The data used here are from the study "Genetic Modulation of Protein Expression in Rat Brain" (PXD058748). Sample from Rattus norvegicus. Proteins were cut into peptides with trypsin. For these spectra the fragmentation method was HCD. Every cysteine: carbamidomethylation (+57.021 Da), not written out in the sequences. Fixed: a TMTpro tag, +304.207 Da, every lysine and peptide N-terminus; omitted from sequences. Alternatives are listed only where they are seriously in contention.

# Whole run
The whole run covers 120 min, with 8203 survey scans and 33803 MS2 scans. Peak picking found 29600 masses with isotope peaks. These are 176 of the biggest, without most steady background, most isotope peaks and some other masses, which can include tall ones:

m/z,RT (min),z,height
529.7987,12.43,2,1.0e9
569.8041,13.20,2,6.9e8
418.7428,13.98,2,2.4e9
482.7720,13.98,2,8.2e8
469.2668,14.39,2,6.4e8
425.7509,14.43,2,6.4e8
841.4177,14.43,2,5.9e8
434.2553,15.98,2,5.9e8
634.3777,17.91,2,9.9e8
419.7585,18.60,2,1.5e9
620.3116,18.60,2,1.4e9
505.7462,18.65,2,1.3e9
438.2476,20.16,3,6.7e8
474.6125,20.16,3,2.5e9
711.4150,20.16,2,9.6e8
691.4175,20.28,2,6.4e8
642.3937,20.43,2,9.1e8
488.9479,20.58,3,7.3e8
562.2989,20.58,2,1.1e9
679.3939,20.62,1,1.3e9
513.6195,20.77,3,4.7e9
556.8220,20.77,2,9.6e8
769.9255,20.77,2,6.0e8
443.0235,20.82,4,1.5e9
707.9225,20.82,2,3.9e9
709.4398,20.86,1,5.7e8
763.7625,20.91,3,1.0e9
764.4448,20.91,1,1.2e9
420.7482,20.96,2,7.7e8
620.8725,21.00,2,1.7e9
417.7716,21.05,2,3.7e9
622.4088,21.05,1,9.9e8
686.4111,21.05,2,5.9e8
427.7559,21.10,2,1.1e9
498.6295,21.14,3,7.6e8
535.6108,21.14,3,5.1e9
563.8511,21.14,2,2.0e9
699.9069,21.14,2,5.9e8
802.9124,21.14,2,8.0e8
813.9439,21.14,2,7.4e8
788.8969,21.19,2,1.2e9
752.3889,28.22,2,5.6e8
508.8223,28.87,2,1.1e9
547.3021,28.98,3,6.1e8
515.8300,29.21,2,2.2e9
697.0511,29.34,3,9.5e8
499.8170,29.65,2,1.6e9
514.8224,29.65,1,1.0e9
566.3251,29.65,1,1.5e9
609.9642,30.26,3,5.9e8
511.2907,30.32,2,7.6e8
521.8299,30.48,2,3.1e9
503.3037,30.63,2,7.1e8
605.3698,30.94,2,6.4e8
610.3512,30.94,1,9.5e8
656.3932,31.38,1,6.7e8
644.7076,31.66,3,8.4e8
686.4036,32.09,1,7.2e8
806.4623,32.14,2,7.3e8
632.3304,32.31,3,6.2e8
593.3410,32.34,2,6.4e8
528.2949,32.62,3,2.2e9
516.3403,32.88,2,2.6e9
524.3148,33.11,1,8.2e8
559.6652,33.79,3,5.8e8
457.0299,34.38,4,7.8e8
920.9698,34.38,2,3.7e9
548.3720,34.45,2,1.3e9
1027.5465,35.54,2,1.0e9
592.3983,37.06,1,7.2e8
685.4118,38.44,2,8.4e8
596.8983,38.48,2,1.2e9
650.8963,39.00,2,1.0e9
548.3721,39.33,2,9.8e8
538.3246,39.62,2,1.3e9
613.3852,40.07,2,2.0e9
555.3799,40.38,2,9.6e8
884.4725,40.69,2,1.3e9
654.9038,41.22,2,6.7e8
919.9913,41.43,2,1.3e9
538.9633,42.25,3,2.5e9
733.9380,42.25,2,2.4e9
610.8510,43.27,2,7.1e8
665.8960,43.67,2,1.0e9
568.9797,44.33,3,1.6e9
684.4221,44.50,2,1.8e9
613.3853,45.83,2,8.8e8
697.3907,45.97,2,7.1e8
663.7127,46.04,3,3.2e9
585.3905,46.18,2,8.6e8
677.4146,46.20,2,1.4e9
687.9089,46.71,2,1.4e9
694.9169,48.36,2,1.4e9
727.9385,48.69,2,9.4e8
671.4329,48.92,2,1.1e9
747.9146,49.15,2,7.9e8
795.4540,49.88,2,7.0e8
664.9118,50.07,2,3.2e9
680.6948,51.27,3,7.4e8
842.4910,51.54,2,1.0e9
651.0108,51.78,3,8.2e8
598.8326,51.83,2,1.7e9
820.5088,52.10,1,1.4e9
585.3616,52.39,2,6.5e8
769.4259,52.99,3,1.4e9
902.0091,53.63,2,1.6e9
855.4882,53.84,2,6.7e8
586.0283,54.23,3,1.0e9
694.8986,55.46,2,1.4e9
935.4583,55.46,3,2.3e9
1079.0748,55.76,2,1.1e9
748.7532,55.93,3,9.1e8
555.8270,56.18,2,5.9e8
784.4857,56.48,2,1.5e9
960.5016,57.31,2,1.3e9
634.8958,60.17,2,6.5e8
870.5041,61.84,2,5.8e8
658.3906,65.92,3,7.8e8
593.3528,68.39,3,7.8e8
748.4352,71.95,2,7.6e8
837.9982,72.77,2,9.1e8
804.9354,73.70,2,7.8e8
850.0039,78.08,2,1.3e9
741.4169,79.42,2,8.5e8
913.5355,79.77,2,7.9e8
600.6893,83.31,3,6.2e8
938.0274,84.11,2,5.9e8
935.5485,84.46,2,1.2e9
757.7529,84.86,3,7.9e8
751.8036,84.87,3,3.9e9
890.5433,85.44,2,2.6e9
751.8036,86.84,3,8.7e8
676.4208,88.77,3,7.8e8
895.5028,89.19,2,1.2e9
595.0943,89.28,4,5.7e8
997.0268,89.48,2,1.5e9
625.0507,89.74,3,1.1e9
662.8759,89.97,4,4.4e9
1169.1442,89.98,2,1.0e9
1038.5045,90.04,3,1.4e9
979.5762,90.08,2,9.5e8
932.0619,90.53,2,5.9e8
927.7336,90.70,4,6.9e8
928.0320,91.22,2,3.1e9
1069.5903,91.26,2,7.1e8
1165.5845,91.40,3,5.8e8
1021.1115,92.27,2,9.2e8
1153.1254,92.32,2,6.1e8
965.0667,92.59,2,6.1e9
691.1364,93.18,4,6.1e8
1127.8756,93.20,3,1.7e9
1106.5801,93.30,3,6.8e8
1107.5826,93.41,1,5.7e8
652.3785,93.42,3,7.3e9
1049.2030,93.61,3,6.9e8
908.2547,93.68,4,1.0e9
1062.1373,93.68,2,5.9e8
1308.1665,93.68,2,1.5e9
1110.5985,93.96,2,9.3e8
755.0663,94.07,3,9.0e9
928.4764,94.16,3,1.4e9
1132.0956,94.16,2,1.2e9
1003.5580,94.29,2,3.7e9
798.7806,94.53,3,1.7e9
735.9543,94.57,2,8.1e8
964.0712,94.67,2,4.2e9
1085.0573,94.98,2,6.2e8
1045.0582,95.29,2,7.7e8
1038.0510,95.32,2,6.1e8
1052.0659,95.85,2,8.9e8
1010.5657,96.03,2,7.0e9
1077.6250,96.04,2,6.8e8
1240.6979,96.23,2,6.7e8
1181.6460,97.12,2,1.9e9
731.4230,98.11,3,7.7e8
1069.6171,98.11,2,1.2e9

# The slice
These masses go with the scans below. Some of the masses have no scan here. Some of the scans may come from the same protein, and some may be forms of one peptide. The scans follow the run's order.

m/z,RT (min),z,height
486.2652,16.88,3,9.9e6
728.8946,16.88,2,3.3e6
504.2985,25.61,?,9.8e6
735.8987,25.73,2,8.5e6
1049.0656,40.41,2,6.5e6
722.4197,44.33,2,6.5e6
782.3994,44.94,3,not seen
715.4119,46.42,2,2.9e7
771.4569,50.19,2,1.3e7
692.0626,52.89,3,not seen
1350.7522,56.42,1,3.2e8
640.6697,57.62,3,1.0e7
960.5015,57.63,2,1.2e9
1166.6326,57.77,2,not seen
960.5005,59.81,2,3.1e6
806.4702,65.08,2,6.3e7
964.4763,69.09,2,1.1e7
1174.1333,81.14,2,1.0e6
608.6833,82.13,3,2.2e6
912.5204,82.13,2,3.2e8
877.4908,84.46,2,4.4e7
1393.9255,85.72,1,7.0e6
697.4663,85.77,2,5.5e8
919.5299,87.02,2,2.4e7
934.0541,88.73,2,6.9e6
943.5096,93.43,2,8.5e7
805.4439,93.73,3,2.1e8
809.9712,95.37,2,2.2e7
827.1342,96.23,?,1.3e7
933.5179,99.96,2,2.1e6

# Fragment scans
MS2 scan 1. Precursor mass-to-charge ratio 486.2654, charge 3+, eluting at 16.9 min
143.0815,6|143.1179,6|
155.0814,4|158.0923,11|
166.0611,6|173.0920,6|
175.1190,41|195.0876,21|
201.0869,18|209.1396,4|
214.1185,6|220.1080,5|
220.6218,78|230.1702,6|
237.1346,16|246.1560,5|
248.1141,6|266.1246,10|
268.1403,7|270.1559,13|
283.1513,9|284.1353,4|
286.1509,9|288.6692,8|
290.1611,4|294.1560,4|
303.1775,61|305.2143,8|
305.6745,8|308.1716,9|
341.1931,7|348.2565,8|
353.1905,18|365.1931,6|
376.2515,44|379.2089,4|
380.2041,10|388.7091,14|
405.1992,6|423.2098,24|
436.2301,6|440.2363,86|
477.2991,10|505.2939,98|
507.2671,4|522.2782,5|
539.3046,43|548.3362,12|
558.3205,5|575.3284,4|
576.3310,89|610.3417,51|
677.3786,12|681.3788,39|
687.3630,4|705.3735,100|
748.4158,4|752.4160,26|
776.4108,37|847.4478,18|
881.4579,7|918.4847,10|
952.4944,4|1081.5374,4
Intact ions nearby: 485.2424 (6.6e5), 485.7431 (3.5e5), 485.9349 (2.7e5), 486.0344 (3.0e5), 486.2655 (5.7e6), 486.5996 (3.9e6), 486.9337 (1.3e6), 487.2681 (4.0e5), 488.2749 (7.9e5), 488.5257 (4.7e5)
Peak labels:
y1 +R	175.1190
y2 +A	246.1560
y3 +G	303.1775
y4 +H	440.2363
y4²⁺	220.6218
y5 +V	539.3046
y5²⁺	270.1559
y6 +A	610.3417
y6²⁺	305.6745
y7 +A	681.3788
y7²⁺	341.1931
y8 +A	752.4160
y9 +E	881.4579
y10 +A	952.4944
y11 +E	1081.5374
b1 +A	376.2515
b2 +E	505.2939
b3 +A	576.3310
b4 +E	705.3735
b5 +A	776.4108
b6 +A	847.4478
b7 +A	918.4847
y1-NH3	158.0923
y3-NH3	286.1509
y4-NH3	423.2098
y5-NH3	522.2782
b3-H2O	558.3205
b4-H2O	687.3630
a1	348.2565
a2	477.2991
a3	548.3362
a4	677.3786
a5	748.4158
int AA	143.0815
int EA-CO	173.0920
int HG	195.0876
int EA	201.0869
int VH-CO	209.1396
int AAA	214.1185
int VH	237.1346
int HGA	266.1246
int VHG	294.1560
int AVH	308.1716
int AVHG	365.1931
int AAVH	379.2089
tag ion	305.2143
Peptide: AEAEAAAVHGAR
Posterior probability: 0.99
Source protein: RNA binding motif protein 26 (Rbm26, D3ZRC3)

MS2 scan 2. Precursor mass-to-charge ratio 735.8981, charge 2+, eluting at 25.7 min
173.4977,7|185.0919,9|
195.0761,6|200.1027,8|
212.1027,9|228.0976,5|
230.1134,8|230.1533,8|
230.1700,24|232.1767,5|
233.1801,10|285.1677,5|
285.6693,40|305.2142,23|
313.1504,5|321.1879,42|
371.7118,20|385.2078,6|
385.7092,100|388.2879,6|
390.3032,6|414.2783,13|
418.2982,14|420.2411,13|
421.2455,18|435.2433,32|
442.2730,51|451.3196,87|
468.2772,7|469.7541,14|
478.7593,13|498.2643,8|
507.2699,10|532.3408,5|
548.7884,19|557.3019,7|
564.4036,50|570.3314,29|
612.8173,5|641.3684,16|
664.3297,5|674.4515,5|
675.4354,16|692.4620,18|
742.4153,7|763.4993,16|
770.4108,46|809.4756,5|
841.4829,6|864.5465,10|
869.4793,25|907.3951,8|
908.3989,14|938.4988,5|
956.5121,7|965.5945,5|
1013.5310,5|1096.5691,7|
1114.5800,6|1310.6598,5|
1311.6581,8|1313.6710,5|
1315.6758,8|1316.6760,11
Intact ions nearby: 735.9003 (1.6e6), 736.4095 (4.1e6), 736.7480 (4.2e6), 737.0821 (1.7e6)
Peak labels:
y1 +K	451.3196
y2 +L	564.4036
b1 +D	420.2411
b6	907.3951
tag ion	305.2142
Peptide: DAGDEDLK
Posterior probability: 0.90
Source protein: DnaJ homolog subfamily B member 14 (Dnajb14, A6HW09)
Likely interfering peptide: HQAEVSGTQTTAQLK, 3+, precursor 736.41. Ions: b2 570.3314, b3 641.3684, y3 692.4620, y4 763.4993, b4 770.4108, y5 864.5465, b5 869.4793, b6 956.5121, y6 965.5945, b7 1013.5310, b8 1114.5800

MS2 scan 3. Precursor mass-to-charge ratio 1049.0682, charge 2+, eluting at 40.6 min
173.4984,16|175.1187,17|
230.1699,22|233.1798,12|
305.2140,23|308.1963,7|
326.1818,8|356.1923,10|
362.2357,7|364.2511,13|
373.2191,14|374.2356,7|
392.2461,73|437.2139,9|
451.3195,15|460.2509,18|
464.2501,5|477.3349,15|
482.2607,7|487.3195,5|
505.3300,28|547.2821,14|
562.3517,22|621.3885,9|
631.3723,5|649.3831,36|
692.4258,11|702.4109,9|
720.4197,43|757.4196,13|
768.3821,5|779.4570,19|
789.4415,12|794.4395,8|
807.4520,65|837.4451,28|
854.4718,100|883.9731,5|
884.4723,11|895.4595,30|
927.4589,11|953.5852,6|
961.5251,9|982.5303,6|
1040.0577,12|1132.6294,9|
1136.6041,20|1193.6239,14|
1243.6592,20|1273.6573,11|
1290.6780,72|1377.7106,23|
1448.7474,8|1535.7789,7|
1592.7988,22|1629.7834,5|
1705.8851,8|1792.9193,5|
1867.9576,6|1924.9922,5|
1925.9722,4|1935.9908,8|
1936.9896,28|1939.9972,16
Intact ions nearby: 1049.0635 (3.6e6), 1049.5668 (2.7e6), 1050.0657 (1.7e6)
Peak labels:
y1 +R	175.1187
y3 +PT	373.2191
y4 +S	460.2509
y5 +S	547.2821
y7 +PL	757.4196
y8 +P	854.4718
y9 +Q	982.5303
y11 +PG	1136.6041
y12 +G	1193.6239
y13 +P	1290.6780
y14 +S	1377.7106
y15 +A	1448.7474
y16 +S	1535.7789
y17 +G	1592.7988
y18 +I	1705.8851
b1 +S	392.2461
b2 +I	505.3300
b3 +G	562.3517
b4 +S	649.3831
b5 +A	720.4197
b6 +S	807.4520
b8 +PG	961.5251
b11 +PGQ	1243.6592
y3-NH3	356.1923
y8-NH3	837.4451
y13-NH3	1273.6573
b2-H2O	487.3195
b4-H2O	631.3723
b5-H2O	702.4109
b6-H2O	789.4415
a1	364.2511
a2	477.3349
a4	621.3885
a5	692.4258
a6	779.4570
prec-H2O²⁺	1040.0577
int PPL	308.1963
int PGPGQ	437.2139
int PPLSS	482.2607
tag ion	305.2140
Peptide: SIGSASPGPGQPPLSSPTR
Posterior probability: 0.99
Source protein: Palmitoyltransferase ZDHHC5 (Zdhhc5, Q2THW7)

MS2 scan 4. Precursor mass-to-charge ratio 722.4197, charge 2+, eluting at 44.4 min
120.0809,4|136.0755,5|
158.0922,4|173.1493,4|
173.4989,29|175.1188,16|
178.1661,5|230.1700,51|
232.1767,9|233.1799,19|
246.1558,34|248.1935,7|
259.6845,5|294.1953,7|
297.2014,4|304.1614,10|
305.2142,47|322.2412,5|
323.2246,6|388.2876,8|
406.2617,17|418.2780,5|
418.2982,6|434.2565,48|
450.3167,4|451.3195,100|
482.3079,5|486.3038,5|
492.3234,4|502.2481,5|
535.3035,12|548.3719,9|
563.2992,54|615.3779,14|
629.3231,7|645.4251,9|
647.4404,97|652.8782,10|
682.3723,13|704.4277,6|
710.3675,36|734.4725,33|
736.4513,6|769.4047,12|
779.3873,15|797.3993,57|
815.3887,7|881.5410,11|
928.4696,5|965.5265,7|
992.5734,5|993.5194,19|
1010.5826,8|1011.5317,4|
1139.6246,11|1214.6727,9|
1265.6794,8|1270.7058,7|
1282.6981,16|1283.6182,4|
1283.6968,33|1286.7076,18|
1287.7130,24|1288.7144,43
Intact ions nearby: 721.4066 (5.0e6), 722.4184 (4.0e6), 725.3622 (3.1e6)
Peak labels:
y1 +K	451.3195
y3 +PV	647.4404
y4 +S	734.4725
y5 +F	881.5410
y6 +E	1010.5826
b1 +E	434.2565
b2 +E	563.2992
b3 +F	710.3675
b4 +S	797.3993
b6 +PV	993.5194
y6-H2O	992.5734
b4-H2O	779.3873
a1	406.2617
a2	535.3035
a3	682.3723
a4	769.4047
a6	965.5265
immonium F	120.0809
tag ion	305.2142
Peptide: EEFSPVK
Posterior probability: 0.95
Source protein: Dystrophin-related protein 2 (Drp2, Q9EPA0)

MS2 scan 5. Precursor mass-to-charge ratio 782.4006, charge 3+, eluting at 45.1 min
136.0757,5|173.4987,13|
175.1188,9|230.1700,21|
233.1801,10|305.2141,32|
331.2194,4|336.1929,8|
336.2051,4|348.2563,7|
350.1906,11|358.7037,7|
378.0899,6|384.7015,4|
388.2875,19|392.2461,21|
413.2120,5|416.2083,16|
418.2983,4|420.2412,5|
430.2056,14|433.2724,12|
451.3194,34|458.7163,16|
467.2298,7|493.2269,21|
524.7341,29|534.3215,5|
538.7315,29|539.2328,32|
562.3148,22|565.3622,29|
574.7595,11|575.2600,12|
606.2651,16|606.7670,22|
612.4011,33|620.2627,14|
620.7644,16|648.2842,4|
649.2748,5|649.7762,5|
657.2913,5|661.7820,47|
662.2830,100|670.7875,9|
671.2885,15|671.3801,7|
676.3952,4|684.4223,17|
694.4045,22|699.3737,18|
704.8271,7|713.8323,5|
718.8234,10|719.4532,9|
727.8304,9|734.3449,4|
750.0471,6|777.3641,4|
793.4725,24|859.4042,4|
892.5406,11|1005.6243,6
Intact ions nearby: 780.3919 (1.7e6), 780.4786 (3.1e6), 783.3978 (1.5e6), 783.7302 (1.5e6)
Peak labels:
y1 +K	451.3194
y2 +N	565.3622
y3 +E	694.4045
y4 +V	793.4725
y5 +V	892.5406
y6 +L	1005.6243
b1 +Q	433.2724
b2 +E	562.3148
b3 +H	699.3737
b3²⁺	350.1906
b4 +C	859.4042
b4²⁺	430.2056
b5²⁺ +G	458.7163
b6²⁺ +C	538.7315
b7²⁺ +Y	620.2627
b8²⁺ +T	670.7875
y3-H2O	676.3952
b8-H2O²⁺	661.7820
a2	534.3215
a3	671.3801
int CGC	378.0899
immonium Y	136.0757
tag ion	305.2141
b6²⁺ iso1	539.2328
b7²⁺ iso1	620.7644
b8²⁺ iso1	671.2885
Peptide: QEHCGCYTLVVENK
Posterior probability: 0.99
Source protein: Myosin light chain kinase, smooth muscle (Mylk, D3ZFU9)

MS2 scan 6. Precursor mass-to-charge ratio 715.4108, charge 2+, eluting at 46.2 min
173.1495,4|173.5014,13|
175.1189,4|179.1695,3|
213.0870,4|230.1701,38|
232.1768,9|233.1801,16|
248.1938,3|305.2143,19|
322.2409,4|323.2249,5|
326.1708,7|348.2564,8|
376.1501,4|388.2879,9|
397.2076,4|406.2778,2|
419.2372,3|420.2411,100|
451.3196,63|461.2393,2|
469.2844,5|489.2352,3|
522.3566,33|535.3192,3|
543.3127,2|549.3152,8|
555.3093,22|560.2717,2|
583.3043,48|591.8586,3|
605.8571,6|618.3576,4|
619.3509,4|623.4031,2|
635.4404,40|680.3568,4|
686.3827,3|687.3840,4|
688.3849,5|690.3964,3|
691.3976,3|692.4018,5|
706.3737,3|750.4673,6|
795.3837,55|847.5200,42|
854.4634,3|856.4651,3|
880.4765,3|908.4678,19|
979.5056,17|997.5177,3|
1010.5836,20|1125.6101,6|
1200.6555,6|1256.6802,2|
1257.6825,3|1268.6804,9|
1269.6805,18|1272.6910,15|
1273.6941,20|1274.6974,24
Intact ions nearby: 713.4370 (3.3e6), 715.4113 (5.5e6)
Peak labels:
y1 +K	451.3196
y2 +A	522.3566
y3 +L	635.4404
y4 +D	750.4673
y5 +P	847.5200
y6 +Y	1010.5836
b1 +D	420.2411
b2 +Y	583.3043
b3 +P	680.3568
b4 +D	795.3837
b5 +L	908.4678
b6 +A	979.5056
a2	555.3093
a5	880.4765
int PD	213.0870
int PDL	326.1708
int YPD	376.1501
int PDLA	397.2076
int YPDL	489.2352
tag ion	305.2143
Peptide: DYPDLAK
Posterior probability: 0.99
Source protein: Sterol carrier protein 2 (Scp2, P11915)

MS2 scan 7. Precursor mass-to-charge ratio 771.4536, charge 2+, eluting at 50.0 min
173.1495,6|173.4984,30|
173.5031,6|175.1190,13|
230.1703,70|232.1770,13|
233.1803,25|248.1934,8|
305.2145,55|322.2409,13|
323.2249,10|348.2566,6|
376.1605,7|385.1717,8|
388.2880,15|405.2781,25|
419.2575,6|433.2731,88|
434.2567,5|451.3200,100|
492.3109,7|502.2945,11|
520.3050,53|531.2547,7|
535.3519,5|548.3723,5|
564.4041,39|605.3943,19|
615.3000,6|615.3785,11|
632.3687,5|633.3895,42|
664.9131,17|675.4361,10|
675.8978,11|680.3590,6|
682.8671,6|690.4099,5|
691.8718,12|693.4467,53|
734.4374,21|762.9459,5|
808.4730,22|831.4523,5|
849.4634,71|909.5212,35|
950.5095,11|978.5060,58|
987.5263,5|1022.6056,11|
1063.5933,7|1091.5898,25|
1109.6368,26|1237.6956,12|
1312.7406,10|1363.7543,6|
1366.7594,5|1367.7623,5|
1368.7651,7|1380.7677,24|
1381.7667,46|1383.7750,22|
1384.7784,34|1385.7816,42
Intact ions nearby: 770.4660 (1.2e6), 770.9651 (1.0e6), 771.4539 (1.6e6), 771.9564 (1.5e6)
Peak labels:
y1 +K	451.3200
y2 +L	564.4041
y3 +E	693.4467
y4 +D	808.4730
y5 +T	909.5212
y6 +I	1022.6056
y7 +S	1109.6368
b1 +Q	433.2731
b2 +S	520.3050
b3 +I	633.3895
b4 +T	734.4374
b5 +D	849.4634
b6 +E	978.5060
b7 +L	1091.5898
y3-H2O	675.4361
b2-H2O	502.2945
b3-H2O	615.3785
b5-H2O	831.4523
a1	405.2781
a2	492.3109
a3	605.3943
a6	950.5095
a7	1063.5933
prec-NH3²⁺	762.9459
tag ion	305.2145
Peptide: QSITDELK
Posterior probability: 0.99
Source protein: Sarcolemmal membrane-associated protein (Slmap, P0C219)

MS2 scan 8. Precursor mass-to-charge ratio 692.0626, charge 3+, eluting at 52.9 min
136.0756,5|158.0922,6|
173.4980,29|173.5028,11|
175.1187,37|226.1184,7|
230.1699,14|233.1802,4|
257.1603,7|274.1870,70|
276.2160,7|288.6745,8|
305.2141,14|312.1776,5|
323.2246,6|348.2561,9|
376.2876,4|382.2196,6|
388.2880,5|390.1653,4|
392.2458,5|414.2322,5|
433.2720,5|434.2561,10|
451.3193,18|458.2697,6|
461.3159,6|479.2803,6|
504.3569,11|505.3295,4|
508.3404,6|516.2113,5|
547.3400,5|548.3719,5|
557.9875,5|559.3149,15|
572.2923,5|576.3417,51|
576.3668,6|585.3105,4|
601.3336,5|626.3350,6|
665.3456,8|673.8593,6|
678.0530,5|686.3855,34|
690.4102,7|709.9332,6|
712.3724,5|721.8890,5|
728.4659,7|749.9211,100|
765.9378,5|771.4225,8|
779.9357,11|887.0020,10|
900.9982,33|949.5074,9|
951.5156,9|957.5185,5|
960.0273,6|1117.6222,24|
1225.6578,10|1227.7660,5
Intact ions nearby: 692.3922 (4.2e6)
Peak labels:
y1 +R	175.1187
y2 +V	274.1870
y6	728.4659
y9 +PYE	1117.6222
y9²⁺	559.3149
y12²⁺ +PQR	749.9211
b1 +R	461.3159
b2 +D	576.3417
b2²⁺	288.6745
b5²⁺ +PQR	479.2803
b8²⁺ +PYE	673.8593
b10²⁺ +LV	779.9357
b12²⁺ +IE	900.9982
y1-NH3	158.0922
y2-NH3	257.1603
b8-NH3²⁺	665.3456
b9-NH3²⁺	721.8890
b10-NH3²⁺	771.4225
prec-NH3³⁺	686.3855
int PQ	226.1184
int PQR	382.2196
int PYE	390.1653
immonium Y	136.0756
tag ion	305.2141
Peptide: RDPQRPYELVIEVR
Posterior probability: 0.99
Source protein: Protocadherin 10 (Pcdh10, D3ZRX7)

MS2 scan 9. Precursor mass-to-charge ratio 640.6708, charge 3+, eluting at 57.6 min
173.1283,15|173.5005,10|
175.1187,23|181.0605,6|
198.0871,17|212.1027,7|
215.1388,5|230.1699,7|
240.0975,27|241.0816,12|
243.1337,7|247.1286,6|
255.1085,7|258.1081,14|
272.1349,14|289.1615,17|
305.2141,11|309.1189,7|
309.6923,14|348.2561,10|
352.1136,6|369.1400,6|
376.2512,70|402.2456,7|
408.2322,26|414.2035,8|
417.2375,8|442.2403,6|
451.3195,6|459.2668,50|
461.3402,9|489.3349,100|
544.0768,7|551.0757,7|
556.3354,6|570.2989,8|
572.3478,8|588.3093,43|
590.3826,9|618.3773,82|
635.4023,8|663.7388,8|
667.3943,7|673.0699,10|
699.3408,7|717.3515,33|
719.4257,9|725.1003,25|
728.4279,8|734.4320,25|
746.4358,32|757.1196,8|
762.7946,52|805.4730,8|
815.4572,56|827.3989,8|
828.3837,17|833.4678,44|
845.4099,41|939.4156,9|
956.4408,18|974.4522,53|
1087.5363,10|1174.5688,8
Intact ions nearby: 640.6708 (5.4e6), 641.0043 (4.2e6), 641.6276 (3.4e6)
Peak labels:
y1 +R	175.1187
y2 +N	289.1615
y3 +L	402.2456
y4 +G	459.2668
y5 +E	588.3093
y6 +E	717.3515
y7 +Q	845.4099
y8 +E	974.4522
y9 +I	1087.5363
y10 +S	1174.5688
b1 +A	376.2512
b2 +I	489.3349
b3 +E	618.3773
b4 +Q	746.4358
b5 +S	833.4678
y2-NH3	272.1349
y4-NH3	442.2403
y5-H2O	570.2989
y6-H2O	699.3408
y7-H2O	827.3989
y7-NH3	828.3837
y7-H2O²⁺	414.2035
y8-H2O	956.4408
b4-H2O	728.4279
b5-H2O	815.4572
a1	348.2561
a2	461.3402
a3	590.3826
a5	805.4730
int IE-CO	215.1388
int EQ-H2O	240.0975
int IE	243.1337
int EQ	258.1081
tag ion	305.2141
Peptide: AIEQSIEQEEGLNR
Posterior probability: 0.99
Source protein: Syntaxin-1B (Stx1b, P61265)

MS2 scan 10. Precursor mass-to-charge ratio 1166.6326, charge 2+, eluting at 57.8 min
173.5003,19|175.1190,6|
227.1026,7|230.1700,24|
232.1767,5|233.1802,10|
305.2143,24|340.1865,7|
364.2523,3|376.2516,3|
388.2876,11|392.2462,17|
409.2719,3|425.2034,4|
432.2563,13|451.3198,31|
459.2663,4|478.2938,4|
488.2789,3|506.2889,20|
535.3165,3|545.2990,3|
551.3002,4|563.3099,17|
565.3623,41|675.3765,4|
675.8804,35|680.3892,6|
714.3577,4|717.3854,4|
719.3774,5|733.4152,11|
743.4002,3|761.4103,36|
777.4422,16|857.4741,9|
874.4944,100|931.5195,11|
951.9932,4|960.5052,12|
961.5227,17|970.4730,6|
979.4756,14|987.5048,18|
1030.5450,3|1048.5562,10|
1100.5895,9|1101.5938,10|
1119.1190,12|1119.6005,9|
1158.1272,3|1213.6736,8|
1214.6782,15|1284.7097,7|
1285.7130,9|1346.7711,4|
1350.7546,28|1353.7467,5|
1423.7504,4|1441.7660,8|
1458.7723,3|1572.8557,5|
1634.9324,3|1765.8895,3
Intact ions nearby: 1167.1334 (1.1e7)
Peak labels:
y1 +K	451.3198
y2 +N	565.3623
y3 +D	680.3892
y4 +P	777.4422
y5 +P	874.4944
y6 +S	961.5227
y7 +S	1048.5562
y8 +A	1119.6005
b1 +S	392.2462
b2 +N	506.2889
b3 +G	563.3099
b5 +PT	761.4103
b7 +PE	987.5048
b8 +L	1100.5895
b9 +L	1213.6736
b10 +A	1284.7097
b12 +SS	1458.7723
y5-NH3	857.4741
y7-H2O	1030.5450
y8-H2O	1101.5938
y8-H2O²⁺	551.3002
y9-H2O	1214.6782
b2-H2O	488.2789
b3-H2O	545.2990
b5-H2O	743.4002
b7-NH3	970.4730
a1	364.2523
a2	478.2938
a3	535.3165
a5	733.4152
prec-NH3²⁺	1158.1272
int PE	227.1026
int PEL	340.1865
int PTPE	425.2034
tag ion	305.2143
b10 iso1	1285.7130
Peptide: SNGPTPELLASSPPDNK
Posterior probability: 0.99
Source protein: FERM, ARHGEF and pleckstrin domain-containing protein 1 (Farp1, F1LYQ8)

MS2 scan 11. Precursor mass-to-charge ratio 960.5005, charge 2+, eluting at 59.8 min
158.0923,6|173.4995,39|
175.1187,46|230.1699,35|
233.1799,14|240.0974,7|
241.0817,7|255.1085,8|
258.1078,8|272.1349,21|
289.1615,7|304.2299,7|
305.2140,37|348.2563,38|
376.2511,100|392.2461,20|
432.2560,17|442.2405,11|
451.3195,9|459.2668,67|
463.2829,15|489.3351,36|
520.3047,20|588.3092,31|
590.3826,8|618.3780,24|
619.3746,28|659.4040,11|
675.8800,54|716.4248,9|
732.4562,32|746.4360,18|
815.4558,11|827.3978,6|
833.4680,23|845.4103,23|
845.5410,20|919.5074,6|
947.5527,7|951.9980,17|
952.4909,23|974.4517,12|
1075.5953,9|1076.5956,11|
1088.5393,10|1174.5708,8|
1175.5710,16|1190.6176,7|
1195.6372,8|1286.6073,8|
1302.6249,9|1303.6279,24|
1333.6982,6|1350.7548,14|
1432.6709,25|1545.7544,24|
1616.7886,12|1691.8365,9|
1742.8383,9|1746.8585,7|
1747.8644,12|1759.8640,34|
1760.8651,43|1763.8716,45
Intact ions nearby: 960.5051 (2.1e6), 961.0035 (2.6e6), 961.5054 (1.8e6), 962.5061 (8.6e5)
The same neutral mass as scan 9, in a different charge state, but 2 min later. Shared peaks include scan 9's b5, y1, y2, y4, y5, y7, y8 and y10.
Peak labels:
y1 +R	175.1187
y2 +N	289.1615
y4 +GL	459.2668
y5 +E	588.3092
y7 +QE	845.4103
y8 +E	974.4517
y10 +SI	1174.5708
y11 +Q	1302.6249
b1 +A	376.2511
b2 +I	489.3351
b3 +E	618.3780
b4 +Q	746.4360
b5 +S	833.4680
b7 +IE	1075.5953
y1-NH3	158.0923
y2-NH3	272.1349
y4-NH3	442.2405
y7-H2O	827.3978
b5-H2O	815.4558
a1	348.2563
a3	590.3826
prec-NH3²⁺	951.9980
int EQ-H2O	240.0974
int EQ	258.1078
tag ion	305.2140
b7 iso1	1076.5956
Peptide: AIEQSIEQEEGLNR
Posterior probability: 0.99
Source protein: Syntaxin-1B (Stx1b, P61265)

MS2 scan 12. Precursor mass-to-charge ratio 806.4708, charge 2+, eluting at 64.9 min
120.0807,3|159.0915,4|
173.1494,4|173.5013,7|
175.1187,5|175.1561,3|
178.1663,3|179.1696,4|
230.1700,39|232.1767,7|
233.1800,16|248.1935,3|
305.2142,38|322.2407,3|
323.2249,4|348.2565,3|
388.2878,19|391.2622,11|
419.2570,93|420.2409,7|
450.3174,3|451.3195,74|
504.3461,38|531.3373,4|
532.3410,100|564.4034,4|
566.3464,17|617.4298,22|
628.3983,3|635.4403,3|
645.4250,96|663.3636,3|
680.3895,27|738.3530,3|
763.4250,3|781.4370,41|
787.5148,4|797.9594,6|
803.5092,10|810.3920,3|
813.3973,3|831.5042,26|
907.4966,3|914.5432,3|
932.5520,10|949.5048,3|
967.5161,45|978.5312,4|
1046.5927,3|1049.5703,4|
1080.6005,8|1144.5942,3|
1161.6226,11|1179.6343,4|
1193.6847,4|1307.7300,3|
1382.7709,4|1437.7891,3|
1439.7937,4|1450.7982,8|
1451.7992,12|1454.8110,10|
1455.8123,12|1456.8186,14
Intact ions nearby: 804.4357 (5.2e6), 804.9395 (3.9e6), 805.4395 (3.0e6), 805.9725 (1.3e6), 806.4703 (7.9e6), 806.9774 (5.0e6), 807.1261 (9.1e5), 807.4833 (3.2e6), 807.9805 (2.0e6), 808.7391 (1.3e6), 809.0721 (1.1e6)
Peak labels:
y1 +K	451.3195
y2 +D	566.3464
y3 +N	680.3895
y4 +T	781.4370
y5 +W	967.5161
y6 +I	1080.6005
y7 +L	1193.6847
b1 +N	419.2570
b2 +L	532.3410
b3 +I	645.4250
b4 +W	831.5042
b5 +T	932.5520
b6 +N	1046.5927
b7 +D	1161.6226
y3-NH3	663.3636
y4-H2O	763.4250
y5-H2O	949.5048
b3-NH3	628.3983
b5-H2O	914.5432
b7-NH3	1144.5942
a1	391.2622
a2	504.3461
a3	617.4298
a4	803.5092
prec-NH3²⁺	797.9594
immonium W	159.0915
tag ion	305.2142
Peptide: NLIWTNDK
Posterior probability: 0.99
Source protein: Synaptotagmin-12 (Syt12, P97610)

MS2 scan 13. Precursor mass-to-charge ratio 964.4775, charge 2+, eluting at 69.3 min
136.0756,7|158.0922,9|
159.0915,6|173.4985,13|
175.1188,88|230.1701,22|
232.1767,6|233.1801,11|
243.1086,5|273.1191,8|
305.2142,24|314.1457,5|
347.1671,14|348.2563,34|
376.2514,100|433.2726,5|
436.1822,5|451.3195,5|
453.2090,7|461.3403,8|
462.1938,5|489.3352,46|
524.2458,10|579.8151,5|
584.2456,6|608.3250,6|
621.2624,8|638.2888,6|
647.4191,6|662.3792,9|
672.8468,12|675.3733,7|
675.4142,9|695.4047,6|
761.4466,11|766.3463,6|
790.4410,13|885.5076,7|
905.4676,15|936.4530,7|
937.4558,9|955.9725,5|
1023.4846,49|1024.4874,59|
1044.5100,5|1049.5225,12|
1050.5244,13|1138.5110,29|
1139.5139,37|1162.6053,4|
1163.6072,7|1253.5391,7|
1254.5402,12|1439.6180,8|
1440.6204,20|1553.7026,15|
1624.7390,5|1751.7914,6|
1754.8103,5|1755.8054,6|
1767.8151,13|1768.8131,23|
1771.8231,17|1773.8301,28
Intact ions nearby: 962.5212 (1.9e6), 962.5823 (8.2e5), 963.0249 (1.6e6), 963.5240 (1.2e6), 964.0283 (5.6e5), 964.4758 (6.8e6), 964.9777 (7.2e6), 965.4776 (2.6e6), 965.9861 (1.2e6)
Peak labels:
y1 +R	175.1188
y3 +YD	453.2090
y4 +A	524.2458
y5 +N	638.2888
y6 +Q	766.3463
y8 +GI	936.4530
y9 +S	1023.4846
y10 +D	1138.5110
y11 +D	1253.5391
y12 +W	1439.6180
b1 +A	376.2514
b2 +L	489.3352
b3 +W	675.4142
b4 +D	790.4410
b5 +D	905.4676
b7 +SG	1049.5225
b8 +I	1162.6053
y1-NH3	158.0922
y2-NH3	273.1191
y3-NH3	436.1822
y5-NH3	621.2624
a1	348.2563
a2	461.3403
a3	647.4191
int QN	243.1086
int QNA	314.1457
immonium Y	136.0756
immonium W	159.0915
tag ion	305.2142
y9 iso1	1024.4874
b7 iso1	1050.5244
y10 iso1	1139.5139
Peptide: ALWDDSGIQNAYDR
Posterior probability: 0.99
Source protein: Guanine nucleotide-binding protein subunit alpha-13 (Gna13, Q6Q7Y5)

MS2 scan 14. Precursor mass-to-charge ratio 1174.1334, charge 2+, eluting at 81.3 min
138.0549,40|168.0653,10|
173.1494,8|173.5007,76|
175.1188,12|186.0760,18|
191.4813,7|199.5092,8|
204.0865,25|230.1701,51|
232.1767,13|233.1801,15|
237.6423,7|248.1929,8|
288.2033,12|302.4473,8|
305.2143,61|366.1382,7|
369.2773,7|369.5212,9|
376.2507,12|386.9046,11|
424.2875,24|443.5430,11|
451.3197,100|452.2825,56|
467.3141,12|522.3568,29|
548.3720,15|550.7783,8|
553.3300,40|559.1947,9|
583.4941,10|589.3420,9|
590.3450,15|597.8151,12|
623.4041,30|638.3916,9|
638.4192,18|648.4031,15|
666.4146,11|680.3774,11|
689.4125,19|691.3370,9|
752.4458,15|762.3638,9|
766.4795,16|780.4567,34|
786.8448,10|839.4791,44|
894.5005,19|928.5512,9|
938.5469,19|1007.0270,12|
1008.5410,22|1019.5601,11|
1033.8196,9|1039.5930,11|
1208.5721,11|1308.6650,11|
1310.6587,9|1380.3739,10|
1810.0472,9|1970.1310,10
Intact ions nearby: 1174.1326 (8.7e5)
Peak labels:
y1 +K	451.3197
y2 +A	522.3568
y3 +T	623.4041
y4 +E	752.4458
y5 +S	839.4791
y6 +V	938.5469
y7 +T	1039.5930
b1 +F	452.2825
b2 +T	553.3300
b3 +L	666.4146
b4 +N	780.4567
b6 +GG	894.5005
b7 +N	1008.5410
b9 +WN	1308.6650
b3-H2O	648.4031
a1	424.2875
a3	638.4192
tag ion	305.2143
Peptide: FTLNGGNWNTVSETAK
Posterior probability: 0.99
Source protein: Ribosomal protein S6 kinase (Rps6ka1, A0A8I6AP54)

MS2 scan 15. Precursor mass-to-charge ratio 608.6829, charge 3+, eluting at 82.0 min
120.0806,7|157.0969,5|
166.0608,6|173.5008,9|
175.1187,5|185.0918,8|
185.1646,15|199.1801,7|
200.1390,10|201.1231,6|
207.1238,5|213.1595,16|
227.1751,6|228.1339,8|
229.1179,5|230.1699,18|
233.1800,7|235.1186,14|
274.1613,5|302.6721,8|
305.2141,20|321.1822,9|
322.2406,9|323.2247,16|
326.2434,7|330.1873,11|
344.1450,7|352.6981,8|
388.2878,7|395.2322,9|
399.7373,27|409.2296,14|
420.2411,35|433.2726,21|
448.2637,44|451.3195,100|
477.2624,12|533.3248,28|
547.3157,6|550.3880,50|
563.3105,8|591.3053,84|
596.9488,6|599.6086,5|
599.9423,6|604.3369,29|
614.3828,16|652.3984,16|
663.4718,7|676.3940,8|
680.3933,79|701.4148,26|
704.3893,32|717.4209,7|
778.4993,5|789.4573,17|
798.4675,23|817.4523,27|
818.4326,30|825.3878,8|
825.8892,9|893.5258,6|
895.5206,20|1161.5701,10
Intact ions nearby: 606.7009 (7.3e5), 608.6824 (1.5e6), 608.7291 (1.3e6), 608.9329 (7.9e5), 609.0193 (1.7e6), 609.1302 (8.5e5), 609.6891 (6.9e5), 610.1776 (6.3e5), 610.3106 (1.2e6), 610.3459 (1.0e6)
Peak labels:
y1 +K	451.3195
y2 +V	550.3880
y3 +L	663.4718
y4 +D	778.4993
y5 +D	893.5258
b1 +D	420.2411
b2 +G	477.2624
b3 +N	591.3053
b4 +I	704.3893
b5 +N	818.4326
b8 +IDD	1161.5701
a3	563.3105
a4	676.3940
int IDD	344.1450
tag ion	305.2141
Peptide: DGNINIDDLVK
Posterior probability: 0.99
Source protein: Mitochondrial proton/calcium exchanger protein (Letm1, Q5XIN6)

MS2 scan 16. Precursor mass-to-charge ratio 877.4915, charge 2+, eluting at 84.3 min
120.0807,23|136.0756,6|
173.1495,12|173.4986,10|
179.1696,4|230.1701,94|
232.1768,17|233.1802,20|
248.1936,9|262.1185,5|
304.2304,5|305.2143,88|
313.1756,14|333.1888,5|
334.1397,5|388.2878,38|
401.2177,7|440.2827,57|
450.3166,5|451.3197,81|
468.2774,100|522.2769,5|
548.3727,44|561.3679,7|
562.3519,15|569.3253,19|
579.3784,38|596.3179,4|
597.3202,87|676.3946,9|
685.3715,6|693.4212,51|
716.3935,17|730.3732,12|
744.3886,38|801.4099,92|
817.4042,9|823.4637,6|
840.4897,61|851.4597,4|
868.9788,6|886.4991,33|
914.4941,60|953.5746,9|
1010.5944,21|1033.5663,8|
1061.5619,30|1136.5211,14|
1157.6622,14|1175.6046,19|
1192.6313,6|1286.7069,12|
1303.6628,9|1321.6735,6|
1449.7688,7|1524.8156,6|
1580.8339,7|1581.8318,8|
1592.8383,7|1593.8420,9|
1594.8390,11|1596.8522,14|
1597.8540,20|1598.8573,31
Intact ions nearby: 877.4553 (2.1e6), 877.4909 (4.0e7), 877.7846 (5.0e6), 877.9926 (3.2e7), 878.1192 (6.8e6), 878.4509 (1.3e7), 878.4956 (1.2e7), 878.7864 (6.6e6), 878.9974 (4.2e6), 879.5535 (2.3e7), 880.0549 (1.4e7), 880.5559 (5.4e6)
Peak labels:
y1 +K	451.3197
y2 +Q	579.3784
y3 +N	693.4212
y4 +F	840.4897
y5 +I	953.5746
y6 +G	1010.5944
y7 +F	1157.6622
y8 +E	1286.7069
b1 +Y	468.2774
b2 +E	597.3202
b3 +F	744.3886
b4 +G	801.4099
b5 +I	914.4941
b6 +F	1061.5619
b7 +N	1175.6046
b8 +Q	1303.6628
y2-H2O	561.3679
y2-NH3	562.3519
y3-NH3	676.3946
y4-NH3	823.4637
a1	440.2827
a2	569.3253
a3	716.3935
a5	886.4991
a6	1033.5663
prec-NH3²⁺	868.9788
int FN	262.1185
int EFG	334.1397
immonium F	120.0807
immonium Y	136.0756
tag ion	305.2143
Peptide: YEFGIFNQK
Posterior probability: 0.99
Source protein: Glycogen phosphorylase, muscle form (Pygm, P09812) (or a close relative)

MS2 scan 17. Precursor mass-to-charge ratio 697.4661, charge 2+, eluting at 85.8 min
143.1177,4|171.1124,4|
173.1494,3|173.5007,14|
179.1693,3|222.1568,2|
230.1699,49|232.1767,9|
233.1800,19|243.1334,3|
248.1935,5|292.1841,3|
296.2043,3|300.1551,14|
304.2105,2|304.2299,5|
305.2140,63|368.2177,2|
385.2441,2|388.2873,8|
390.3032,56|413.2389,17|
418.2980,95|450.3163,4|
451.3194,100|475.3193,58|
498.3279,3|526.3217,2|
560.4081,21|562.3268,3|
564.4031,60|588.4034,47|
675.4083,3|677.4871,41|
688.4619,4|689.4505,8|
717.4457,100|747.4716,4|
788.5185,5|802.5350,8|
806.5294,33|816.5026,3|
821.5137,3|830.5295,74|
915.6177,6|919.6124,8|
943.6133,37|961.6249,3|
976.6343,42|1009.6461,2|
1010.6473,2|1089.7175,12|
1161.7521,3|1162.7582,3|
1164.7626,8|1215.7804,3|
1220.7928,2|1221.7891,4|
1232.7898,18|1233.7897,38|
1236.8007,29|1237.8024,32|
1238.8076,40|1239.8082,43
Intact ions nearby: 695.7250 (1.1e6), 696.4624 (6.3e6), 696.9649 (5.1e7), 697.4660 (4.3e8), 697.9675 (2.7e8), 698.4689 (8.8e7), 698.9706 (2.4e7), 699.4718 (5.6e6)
Peak labels:
y1 +K	451.3194
y2 +I	564.4031
y3 +I	677.4871
y4 +E	806.5294
y5 +I	919.6124
y6 +G	976.6343
b1 +I	418.2980
b2 +G	475.3193
b3 +I	588.4034
b4 +E	717.4457
b5 +I	830.5295
b6 +I	943.6133
y4-H2O	788.5185
a1	390.3032
a3	560.4081
a4	689.4505
a5	802.5350
a6	915.6177
prec-H2O²⁺	688.4619
int GI-CO	143.1177
int GI	171.1124
int IE	243.1334
int GIE	300.1551
int GIEI	413.2389
tag ion	305.2140
Peptide: IGIEIIK
Posterior probability: 0.90
Source protein: 60 kDa heat shock protein, mitochondrial (Hspd1, P63039)

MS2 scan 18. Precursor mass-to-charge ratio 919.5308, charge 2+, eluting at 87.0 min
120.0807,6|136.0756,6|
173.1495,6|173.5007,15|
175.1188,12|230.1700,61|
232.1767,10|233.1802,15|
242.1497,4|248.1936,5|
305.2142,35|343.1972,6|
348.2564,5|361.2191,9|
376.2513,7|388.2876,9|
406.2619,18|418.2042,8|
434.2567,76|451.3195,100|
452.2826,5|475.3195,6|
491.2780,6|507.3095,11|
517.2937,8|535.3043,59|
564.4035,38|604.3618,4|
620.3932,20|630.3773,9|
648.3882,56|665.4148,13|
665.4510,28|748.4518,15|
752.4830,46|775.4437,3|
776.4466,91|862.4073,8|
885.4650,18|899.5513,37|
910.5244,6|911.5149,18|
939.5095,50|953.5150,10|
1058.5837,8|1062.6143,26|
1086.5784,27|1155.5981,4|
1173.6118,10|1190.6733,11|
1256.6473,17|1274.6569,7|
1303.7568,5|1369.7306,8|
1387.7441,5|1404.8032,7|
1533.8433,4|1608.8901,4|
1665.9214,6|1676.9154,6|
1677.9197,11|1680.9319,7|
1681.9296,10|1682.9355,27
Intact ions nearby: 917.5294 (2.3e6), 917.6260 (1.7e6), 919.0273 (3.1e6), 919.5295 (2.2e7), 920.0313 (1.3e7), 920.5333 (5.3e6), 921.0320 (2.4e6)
Peak labels:
y1 +K	451.3195
y2 +L	564.4035
y3 +T	665.4510
y4 +S	752.4830
y5 +F	899.5513
y6 +Y	1062.6143
y7 +Q	1190.6733
y8 +L	1303.7568
y9 +T	1404.8032
b1 +E	434.2567
b2 +T	535.3043
b3 +L	648.3882
b4 +Q	776.4466
b5 +Y	939.5095
b6 +F	1086.5784
b7 +S	1173.6118
b8 +T	1274.6569
b9 +L	1387.7441
b2-H2O	517.2937
b3-H2O	630.3773
b7-H2O	1155.5981
b8-H2O	1256.6473
b9-H2O	1369.7306
a1	406.2619
a2	507.3095
a3	620.3932
a4	748.4518
a5	911.5149
a6	1058.5837
prec-H2O²⁺	910.5244
int LQ	242.1497
int TLQ	343.1972
immonium F	120.0807
immonium Y	136.0756
tag ion	305.2142
Peptide: ETLQYFSTLK
Posterior probability: 0.99
Source protein: Geranylgeranyl transferase type-2 subunit alpha (Rabggta, Q08602)

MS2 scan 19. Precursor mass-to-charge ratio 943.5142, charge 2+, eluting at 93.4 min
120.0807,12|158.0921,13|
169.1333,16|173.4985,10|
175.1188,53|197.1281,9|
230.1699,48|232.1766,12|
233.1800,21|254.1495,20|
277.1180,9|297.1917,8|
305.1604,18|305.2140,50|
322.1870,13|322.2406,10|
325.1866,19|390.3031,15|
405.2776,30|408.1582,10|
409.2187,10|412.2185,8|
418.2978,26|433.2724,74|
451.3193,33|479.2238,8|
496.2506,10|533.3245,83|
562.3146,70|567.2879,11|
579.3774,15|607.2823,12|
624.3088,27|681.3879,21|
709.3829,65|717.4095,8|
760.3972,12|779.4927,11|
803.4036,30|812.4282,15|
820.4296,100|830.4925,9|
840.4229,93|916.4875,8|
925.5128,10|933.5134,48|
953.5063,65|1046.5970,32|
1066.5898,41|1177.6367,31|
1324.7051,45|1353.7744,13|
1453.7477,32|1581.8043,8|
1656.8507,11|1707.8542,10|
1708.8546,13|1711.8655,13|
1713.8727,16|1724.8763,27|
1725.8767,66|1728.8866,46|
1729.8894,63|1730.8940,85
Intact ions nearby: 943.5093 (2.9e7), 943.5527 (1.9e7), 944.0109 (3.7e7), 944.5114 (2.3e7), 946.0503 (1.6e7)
Peak labels:
y1 +R	175.1188
y2 +F	322.1870
y3 +S	409.2187
y4 +S	496.2506
y5 +A	567.2879
y6 +G	624.3088
y8 +PV	820.4296
y9 +L	933.5134
y10 +I	1046.5970
y11 +M	1177.6367
y12 +F	1324.7051
y13 +E	1453.7477
b1 +Q	433.2724
b2 +E	562.3146
b3 +F	709.3829
b4 +M	840.4229
b5 +I	953.5063
b6 +L	1066.5898
y1-NH3	158.0921
y2-NH3	305.1604
y4-NH3	479.2238
y6-NH3	607.2823
y8-NH3	803.4036
y9-NH3	916.4875
a1	405.2776
a3	681.3879
a4	812.4282
a5	925.5128
int PV-CO	169.1333
int PV	197.1281
int PVG	254.1495
int EF	277.1180
int PVGA	325.1866
int EFM	408.1582
int PVGAS	412.2185
immonium F	120.0807
tag ion	305.2140
Peptide: QEFMILPVGASSFR
Posterior probability: 0.99
Source protein: Alpha-enolase (Eno1, P04764)

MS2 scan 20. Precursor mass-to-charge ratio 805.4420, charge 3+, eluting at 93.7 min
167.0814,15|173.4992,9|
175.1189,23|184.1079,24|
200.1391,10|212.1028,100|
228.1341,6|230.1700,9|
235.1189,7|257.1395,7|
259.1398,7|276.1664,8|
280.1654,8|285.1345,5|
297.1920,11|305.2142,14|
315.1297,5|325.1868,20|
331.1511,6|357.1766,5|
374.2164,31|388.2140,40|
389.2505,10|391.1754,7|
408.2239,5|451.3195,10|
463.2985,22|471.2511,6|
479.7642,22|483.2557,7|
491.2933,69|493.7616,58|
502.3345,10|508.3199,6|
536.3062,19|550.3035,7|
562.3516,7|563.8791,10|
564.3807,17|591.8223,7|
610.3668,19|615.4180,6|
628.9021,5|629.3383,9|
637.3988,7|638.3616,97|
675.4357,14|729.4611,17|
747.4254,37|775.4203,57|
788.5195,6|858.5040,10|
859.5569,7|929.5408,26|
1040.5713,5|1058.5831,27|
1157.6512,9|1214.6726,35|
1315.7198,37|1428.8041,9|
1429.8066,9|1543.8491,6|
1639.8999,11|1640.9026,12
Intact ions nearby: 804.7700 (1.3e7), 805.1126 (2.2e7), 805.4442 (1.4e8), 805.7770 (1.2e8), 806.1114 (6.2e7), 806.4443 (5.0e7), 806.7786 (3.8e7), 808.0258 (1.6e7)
Peak labels:
y1 +R	175.1189
y2 +T	276.1664
y3 +L	389.2505
y4 +L	502.3345
y5 +L	615.4180
y6 +N	729.4611
y7 +E	858.5040
y8 +A	929.5408
y9 +E	1058.5831
y10 +V	1157.6512
y11 +G	1214.6726
y12 +T	1315.7198
y13 +I	1428.8041
y15 +PN	1639.8999
b1 +W	491.2933
b2 +F	638.3616
b3 +H	775.4203
b3²⁺	388.2140
b5²⁺ +PN	493.7616
b6²⁺ +I	550.3035
b8²⁺ +TG	629.3383
y2-NH3	259.1398
y9-H2O	1040.5713
b7-H2O²⁺	591.8223
a1	463.2985
a2	610.3668
a3	747.4254
int PN-CO	184.1079
int NI-CO	200.1391
int PN	212.1028
int NI	228.1341
int HP	235.1189
int FH-CO	257.1395
int FH	285.1345
int AEN	315.1297
int PNI	325.1868
int ENL	357.1766
int PNITG	483.2557
tag ion	305.2142
y13 iso1	1429.8066
y15 iso1	1640.9026
Peptide: WFHPNITGVEAENLLLTR
Posterior probability: 0.99
Source protein: Tyrosine-protein phosphatase non-receptor type 11 (Ptpn11, P41499)

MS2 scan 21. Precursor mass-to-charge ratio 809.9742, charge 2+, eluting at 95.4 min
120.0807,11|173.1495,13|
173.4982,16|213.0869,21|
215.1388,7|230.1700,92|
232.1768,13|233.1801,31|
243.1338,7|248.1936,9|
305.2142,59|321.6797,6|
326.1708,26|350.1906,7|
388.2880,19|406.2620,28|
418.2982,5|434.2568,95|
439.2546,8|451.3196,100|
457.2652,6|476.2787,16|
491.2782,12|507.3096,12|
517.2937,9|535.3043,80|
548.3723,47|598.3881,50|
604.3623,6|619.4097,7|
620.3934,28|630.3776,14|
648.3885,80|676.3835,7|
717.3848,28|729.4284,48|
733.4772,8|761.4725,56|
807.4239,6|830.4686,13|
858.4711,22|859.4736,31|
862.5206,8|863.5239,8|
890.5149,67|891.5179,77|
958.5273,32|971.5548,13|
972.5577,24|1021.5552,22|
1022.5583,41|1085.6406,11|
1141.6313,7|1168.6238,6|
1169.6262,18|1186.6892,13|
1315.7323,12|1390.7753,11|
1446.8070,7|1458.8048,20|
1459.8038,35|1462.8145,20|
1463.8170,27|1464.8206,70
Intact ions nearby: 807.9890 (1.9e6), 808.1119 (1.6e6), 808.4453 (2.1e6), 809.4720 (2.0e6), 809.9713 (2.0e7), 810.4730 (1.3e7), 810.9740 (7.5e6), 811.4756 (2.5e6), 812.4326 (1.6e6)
Peak labels:
y1 +K	451.3196
y2 +F	598.3881
y3 +M	729.4284
y4 +E	858.4711
y5 +L	971.5548
b1 +E	434.2568
b2 +T	535.3043
b3 +L	648.3885
b4 +L	761.4725
b5 +E	890.5149
b6 +M	1021.5552
b7 +F	1168.6238
b2-H2O	517.2937
b3-H2O	630.3776
a1	406.2620
a2	507.3096
a3	620.3934
a4	733.4772
a5	862.5206
int TL	215.1388
int LE	243.1338
int TLLE	457.2652
immonium F	120.0807
tag ion	305.2142
a5 iso1	863.5239
Peptide: ETLLEMFK
Posterior probability: 0.99
Source protein: Threonine--tRNA ligase 1, cytoplasmic (Tars1, Q5XHY5)
Likely interfering peptide: GNPSGIQPDLLISLTAPK, 3+, precursor 810.48. Ions: b2 476.2787, y2 548.3723, y3 619.4097, b5 717.3848, b6 830.4686, b7 958.5273

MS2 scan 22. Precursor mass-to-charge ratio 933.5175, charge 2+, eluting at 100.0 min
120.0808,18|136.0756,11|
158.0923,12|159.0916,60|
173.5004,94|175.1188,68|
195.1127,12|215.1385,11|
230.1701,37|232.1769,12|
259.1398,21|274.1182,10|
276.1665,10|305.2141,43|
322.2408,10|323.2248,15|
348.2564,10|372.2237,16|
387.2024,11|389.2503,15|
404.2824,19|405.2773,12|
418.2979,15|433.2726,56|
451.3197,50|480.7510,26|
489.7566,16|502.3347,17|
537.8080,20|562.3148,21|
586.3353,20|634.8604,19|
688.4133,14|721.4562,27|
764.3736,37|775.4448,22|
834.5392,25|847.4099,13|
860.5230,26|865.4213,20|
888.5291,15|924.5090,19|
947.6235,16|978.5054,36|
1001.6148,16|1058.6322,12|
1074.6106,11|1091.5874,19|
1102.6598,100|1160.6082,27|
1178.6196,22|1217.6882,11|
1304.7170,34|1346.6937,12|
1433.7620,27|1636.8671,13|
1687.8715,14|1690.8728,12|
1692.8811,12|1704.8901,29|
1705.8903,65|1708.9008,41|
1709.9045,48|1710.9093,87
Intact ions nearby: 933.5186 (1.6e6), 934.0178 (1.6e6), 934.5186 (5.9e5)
Peak labels:
y1 +R	175.1188
y2 +T	276.1665
y3 +L	389.2503
y4 +I	502.3347
y5 +W	688.4133
y6 +S	775.4448
y7 +L	888.5291
y8 +L	1001.6148
y9 +T	1102.6598
y10 +D	1217.6882
y11 +S	1304.7170
y12 +E	1433.7620
b1 +Q	433.2726
b2 +E	562.3148
b4 +SD	764.3736
b5 +T	865.4213
b6 +L	978.5054
b7 +L	1091.5874
b8 +S	1178.6196
y1-NH3	158.0923
y2-NH3	259.1398
y3-NH3	372.2237
b5-H2O	847.4099
b8-H2O	1160.6082
b9-H2O	1346.6937
a1	405.2773
prec-H2O²⁺	924.5090
int TL	215.1385
int SW	274.1182
int LSW	387.2024
immonium W	159.0916
tag ion	305.2141
Peptide: QESDTLLSWILTR
Posterior probability: 0.99
Source protein: C2 calcium-dependent domain containing 2 (C2cd2, A6IQH6)

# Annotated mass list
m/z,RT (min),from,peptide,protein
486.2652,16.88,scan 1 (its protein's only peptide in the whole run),AEAEAAAVHGAR,Rbm26 (rests on one peptide)
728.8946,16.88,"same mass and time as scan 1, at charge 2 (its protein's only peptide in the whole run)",AEAEAAAVHGAR,Rbm26 (rests on one peptide)
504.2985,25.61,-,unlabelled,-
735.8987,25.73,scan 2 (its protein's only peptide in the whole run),DAGDEDLK,Dnajb14 (rests on one peptide)
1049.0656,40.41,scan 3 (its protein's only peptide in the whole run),SIGSASPGPGQPPLSSPTR,Zdhhc5 (rests on one peptide)
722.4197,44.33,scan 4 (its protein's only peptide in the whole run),EEFSPVK,Drp2 (rests on one peptide)
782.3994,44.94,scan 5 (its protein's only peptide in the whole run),QEHCGCYTLVVENK,Mylk (rests on one peptide)
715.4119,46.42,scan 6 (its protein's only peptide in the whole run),DYPDLAK,Scp2 (rests on one peptide)
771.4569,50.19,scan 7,QSITDELK,Slmap
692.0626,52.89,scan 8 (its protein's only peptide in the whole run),RDPQRPYELVIEVR,Pcdh10 (rests on one peptide)
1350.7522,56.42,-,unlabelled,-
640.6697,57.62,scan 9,AIEQSIEQEEGLNR,Stx1b
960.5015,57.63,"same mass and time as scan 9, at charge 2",AIEQSIEQEEGLNR,Stx1b
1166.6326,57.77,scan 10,SNGPTPELLASSPPDNK,Farp1
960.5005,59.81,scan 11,AIEQSIEQEEGLNR,Stx1b
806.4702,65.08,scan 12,NLIWTNDK,Syt12
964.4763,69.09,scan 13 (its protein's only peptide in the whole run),ALWDDSGIQNAYDR,Gna13 (rests on one peptide)
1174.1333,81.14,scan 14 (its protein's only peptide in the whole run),FTLNGGNWNTVSETAK,Rps6ka1 (rests on one peptide)
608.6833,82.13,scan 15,DGNINIDDLVK,Letm1
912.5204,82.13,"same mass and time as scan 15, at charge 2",DGNINIDDLVK,Letm1
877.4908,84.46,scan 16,YEFGIFNQK,Pygm (or a close relative)
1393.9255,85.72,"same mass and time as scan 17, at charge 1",IGIEIIK,Hspd1
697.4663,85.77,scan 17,IGIEIIK,Hspd1
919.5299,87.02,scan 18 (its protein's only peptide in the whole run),ETLQYFSTLK,Rabggta (rests on one peptide)
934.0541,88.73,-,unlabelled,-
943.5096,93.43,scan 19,QEFMILPVGASSFR,Eno1
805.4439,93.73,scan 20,WFHPNITGVEAENLLLTR,Ptpn11
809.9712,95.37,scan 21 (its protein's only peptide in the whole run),ETLLEMFK,Tars1 (rests on one peptide)
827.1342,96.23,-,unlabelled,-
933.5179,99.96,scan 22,QESDTLLSWILTR,C2cd2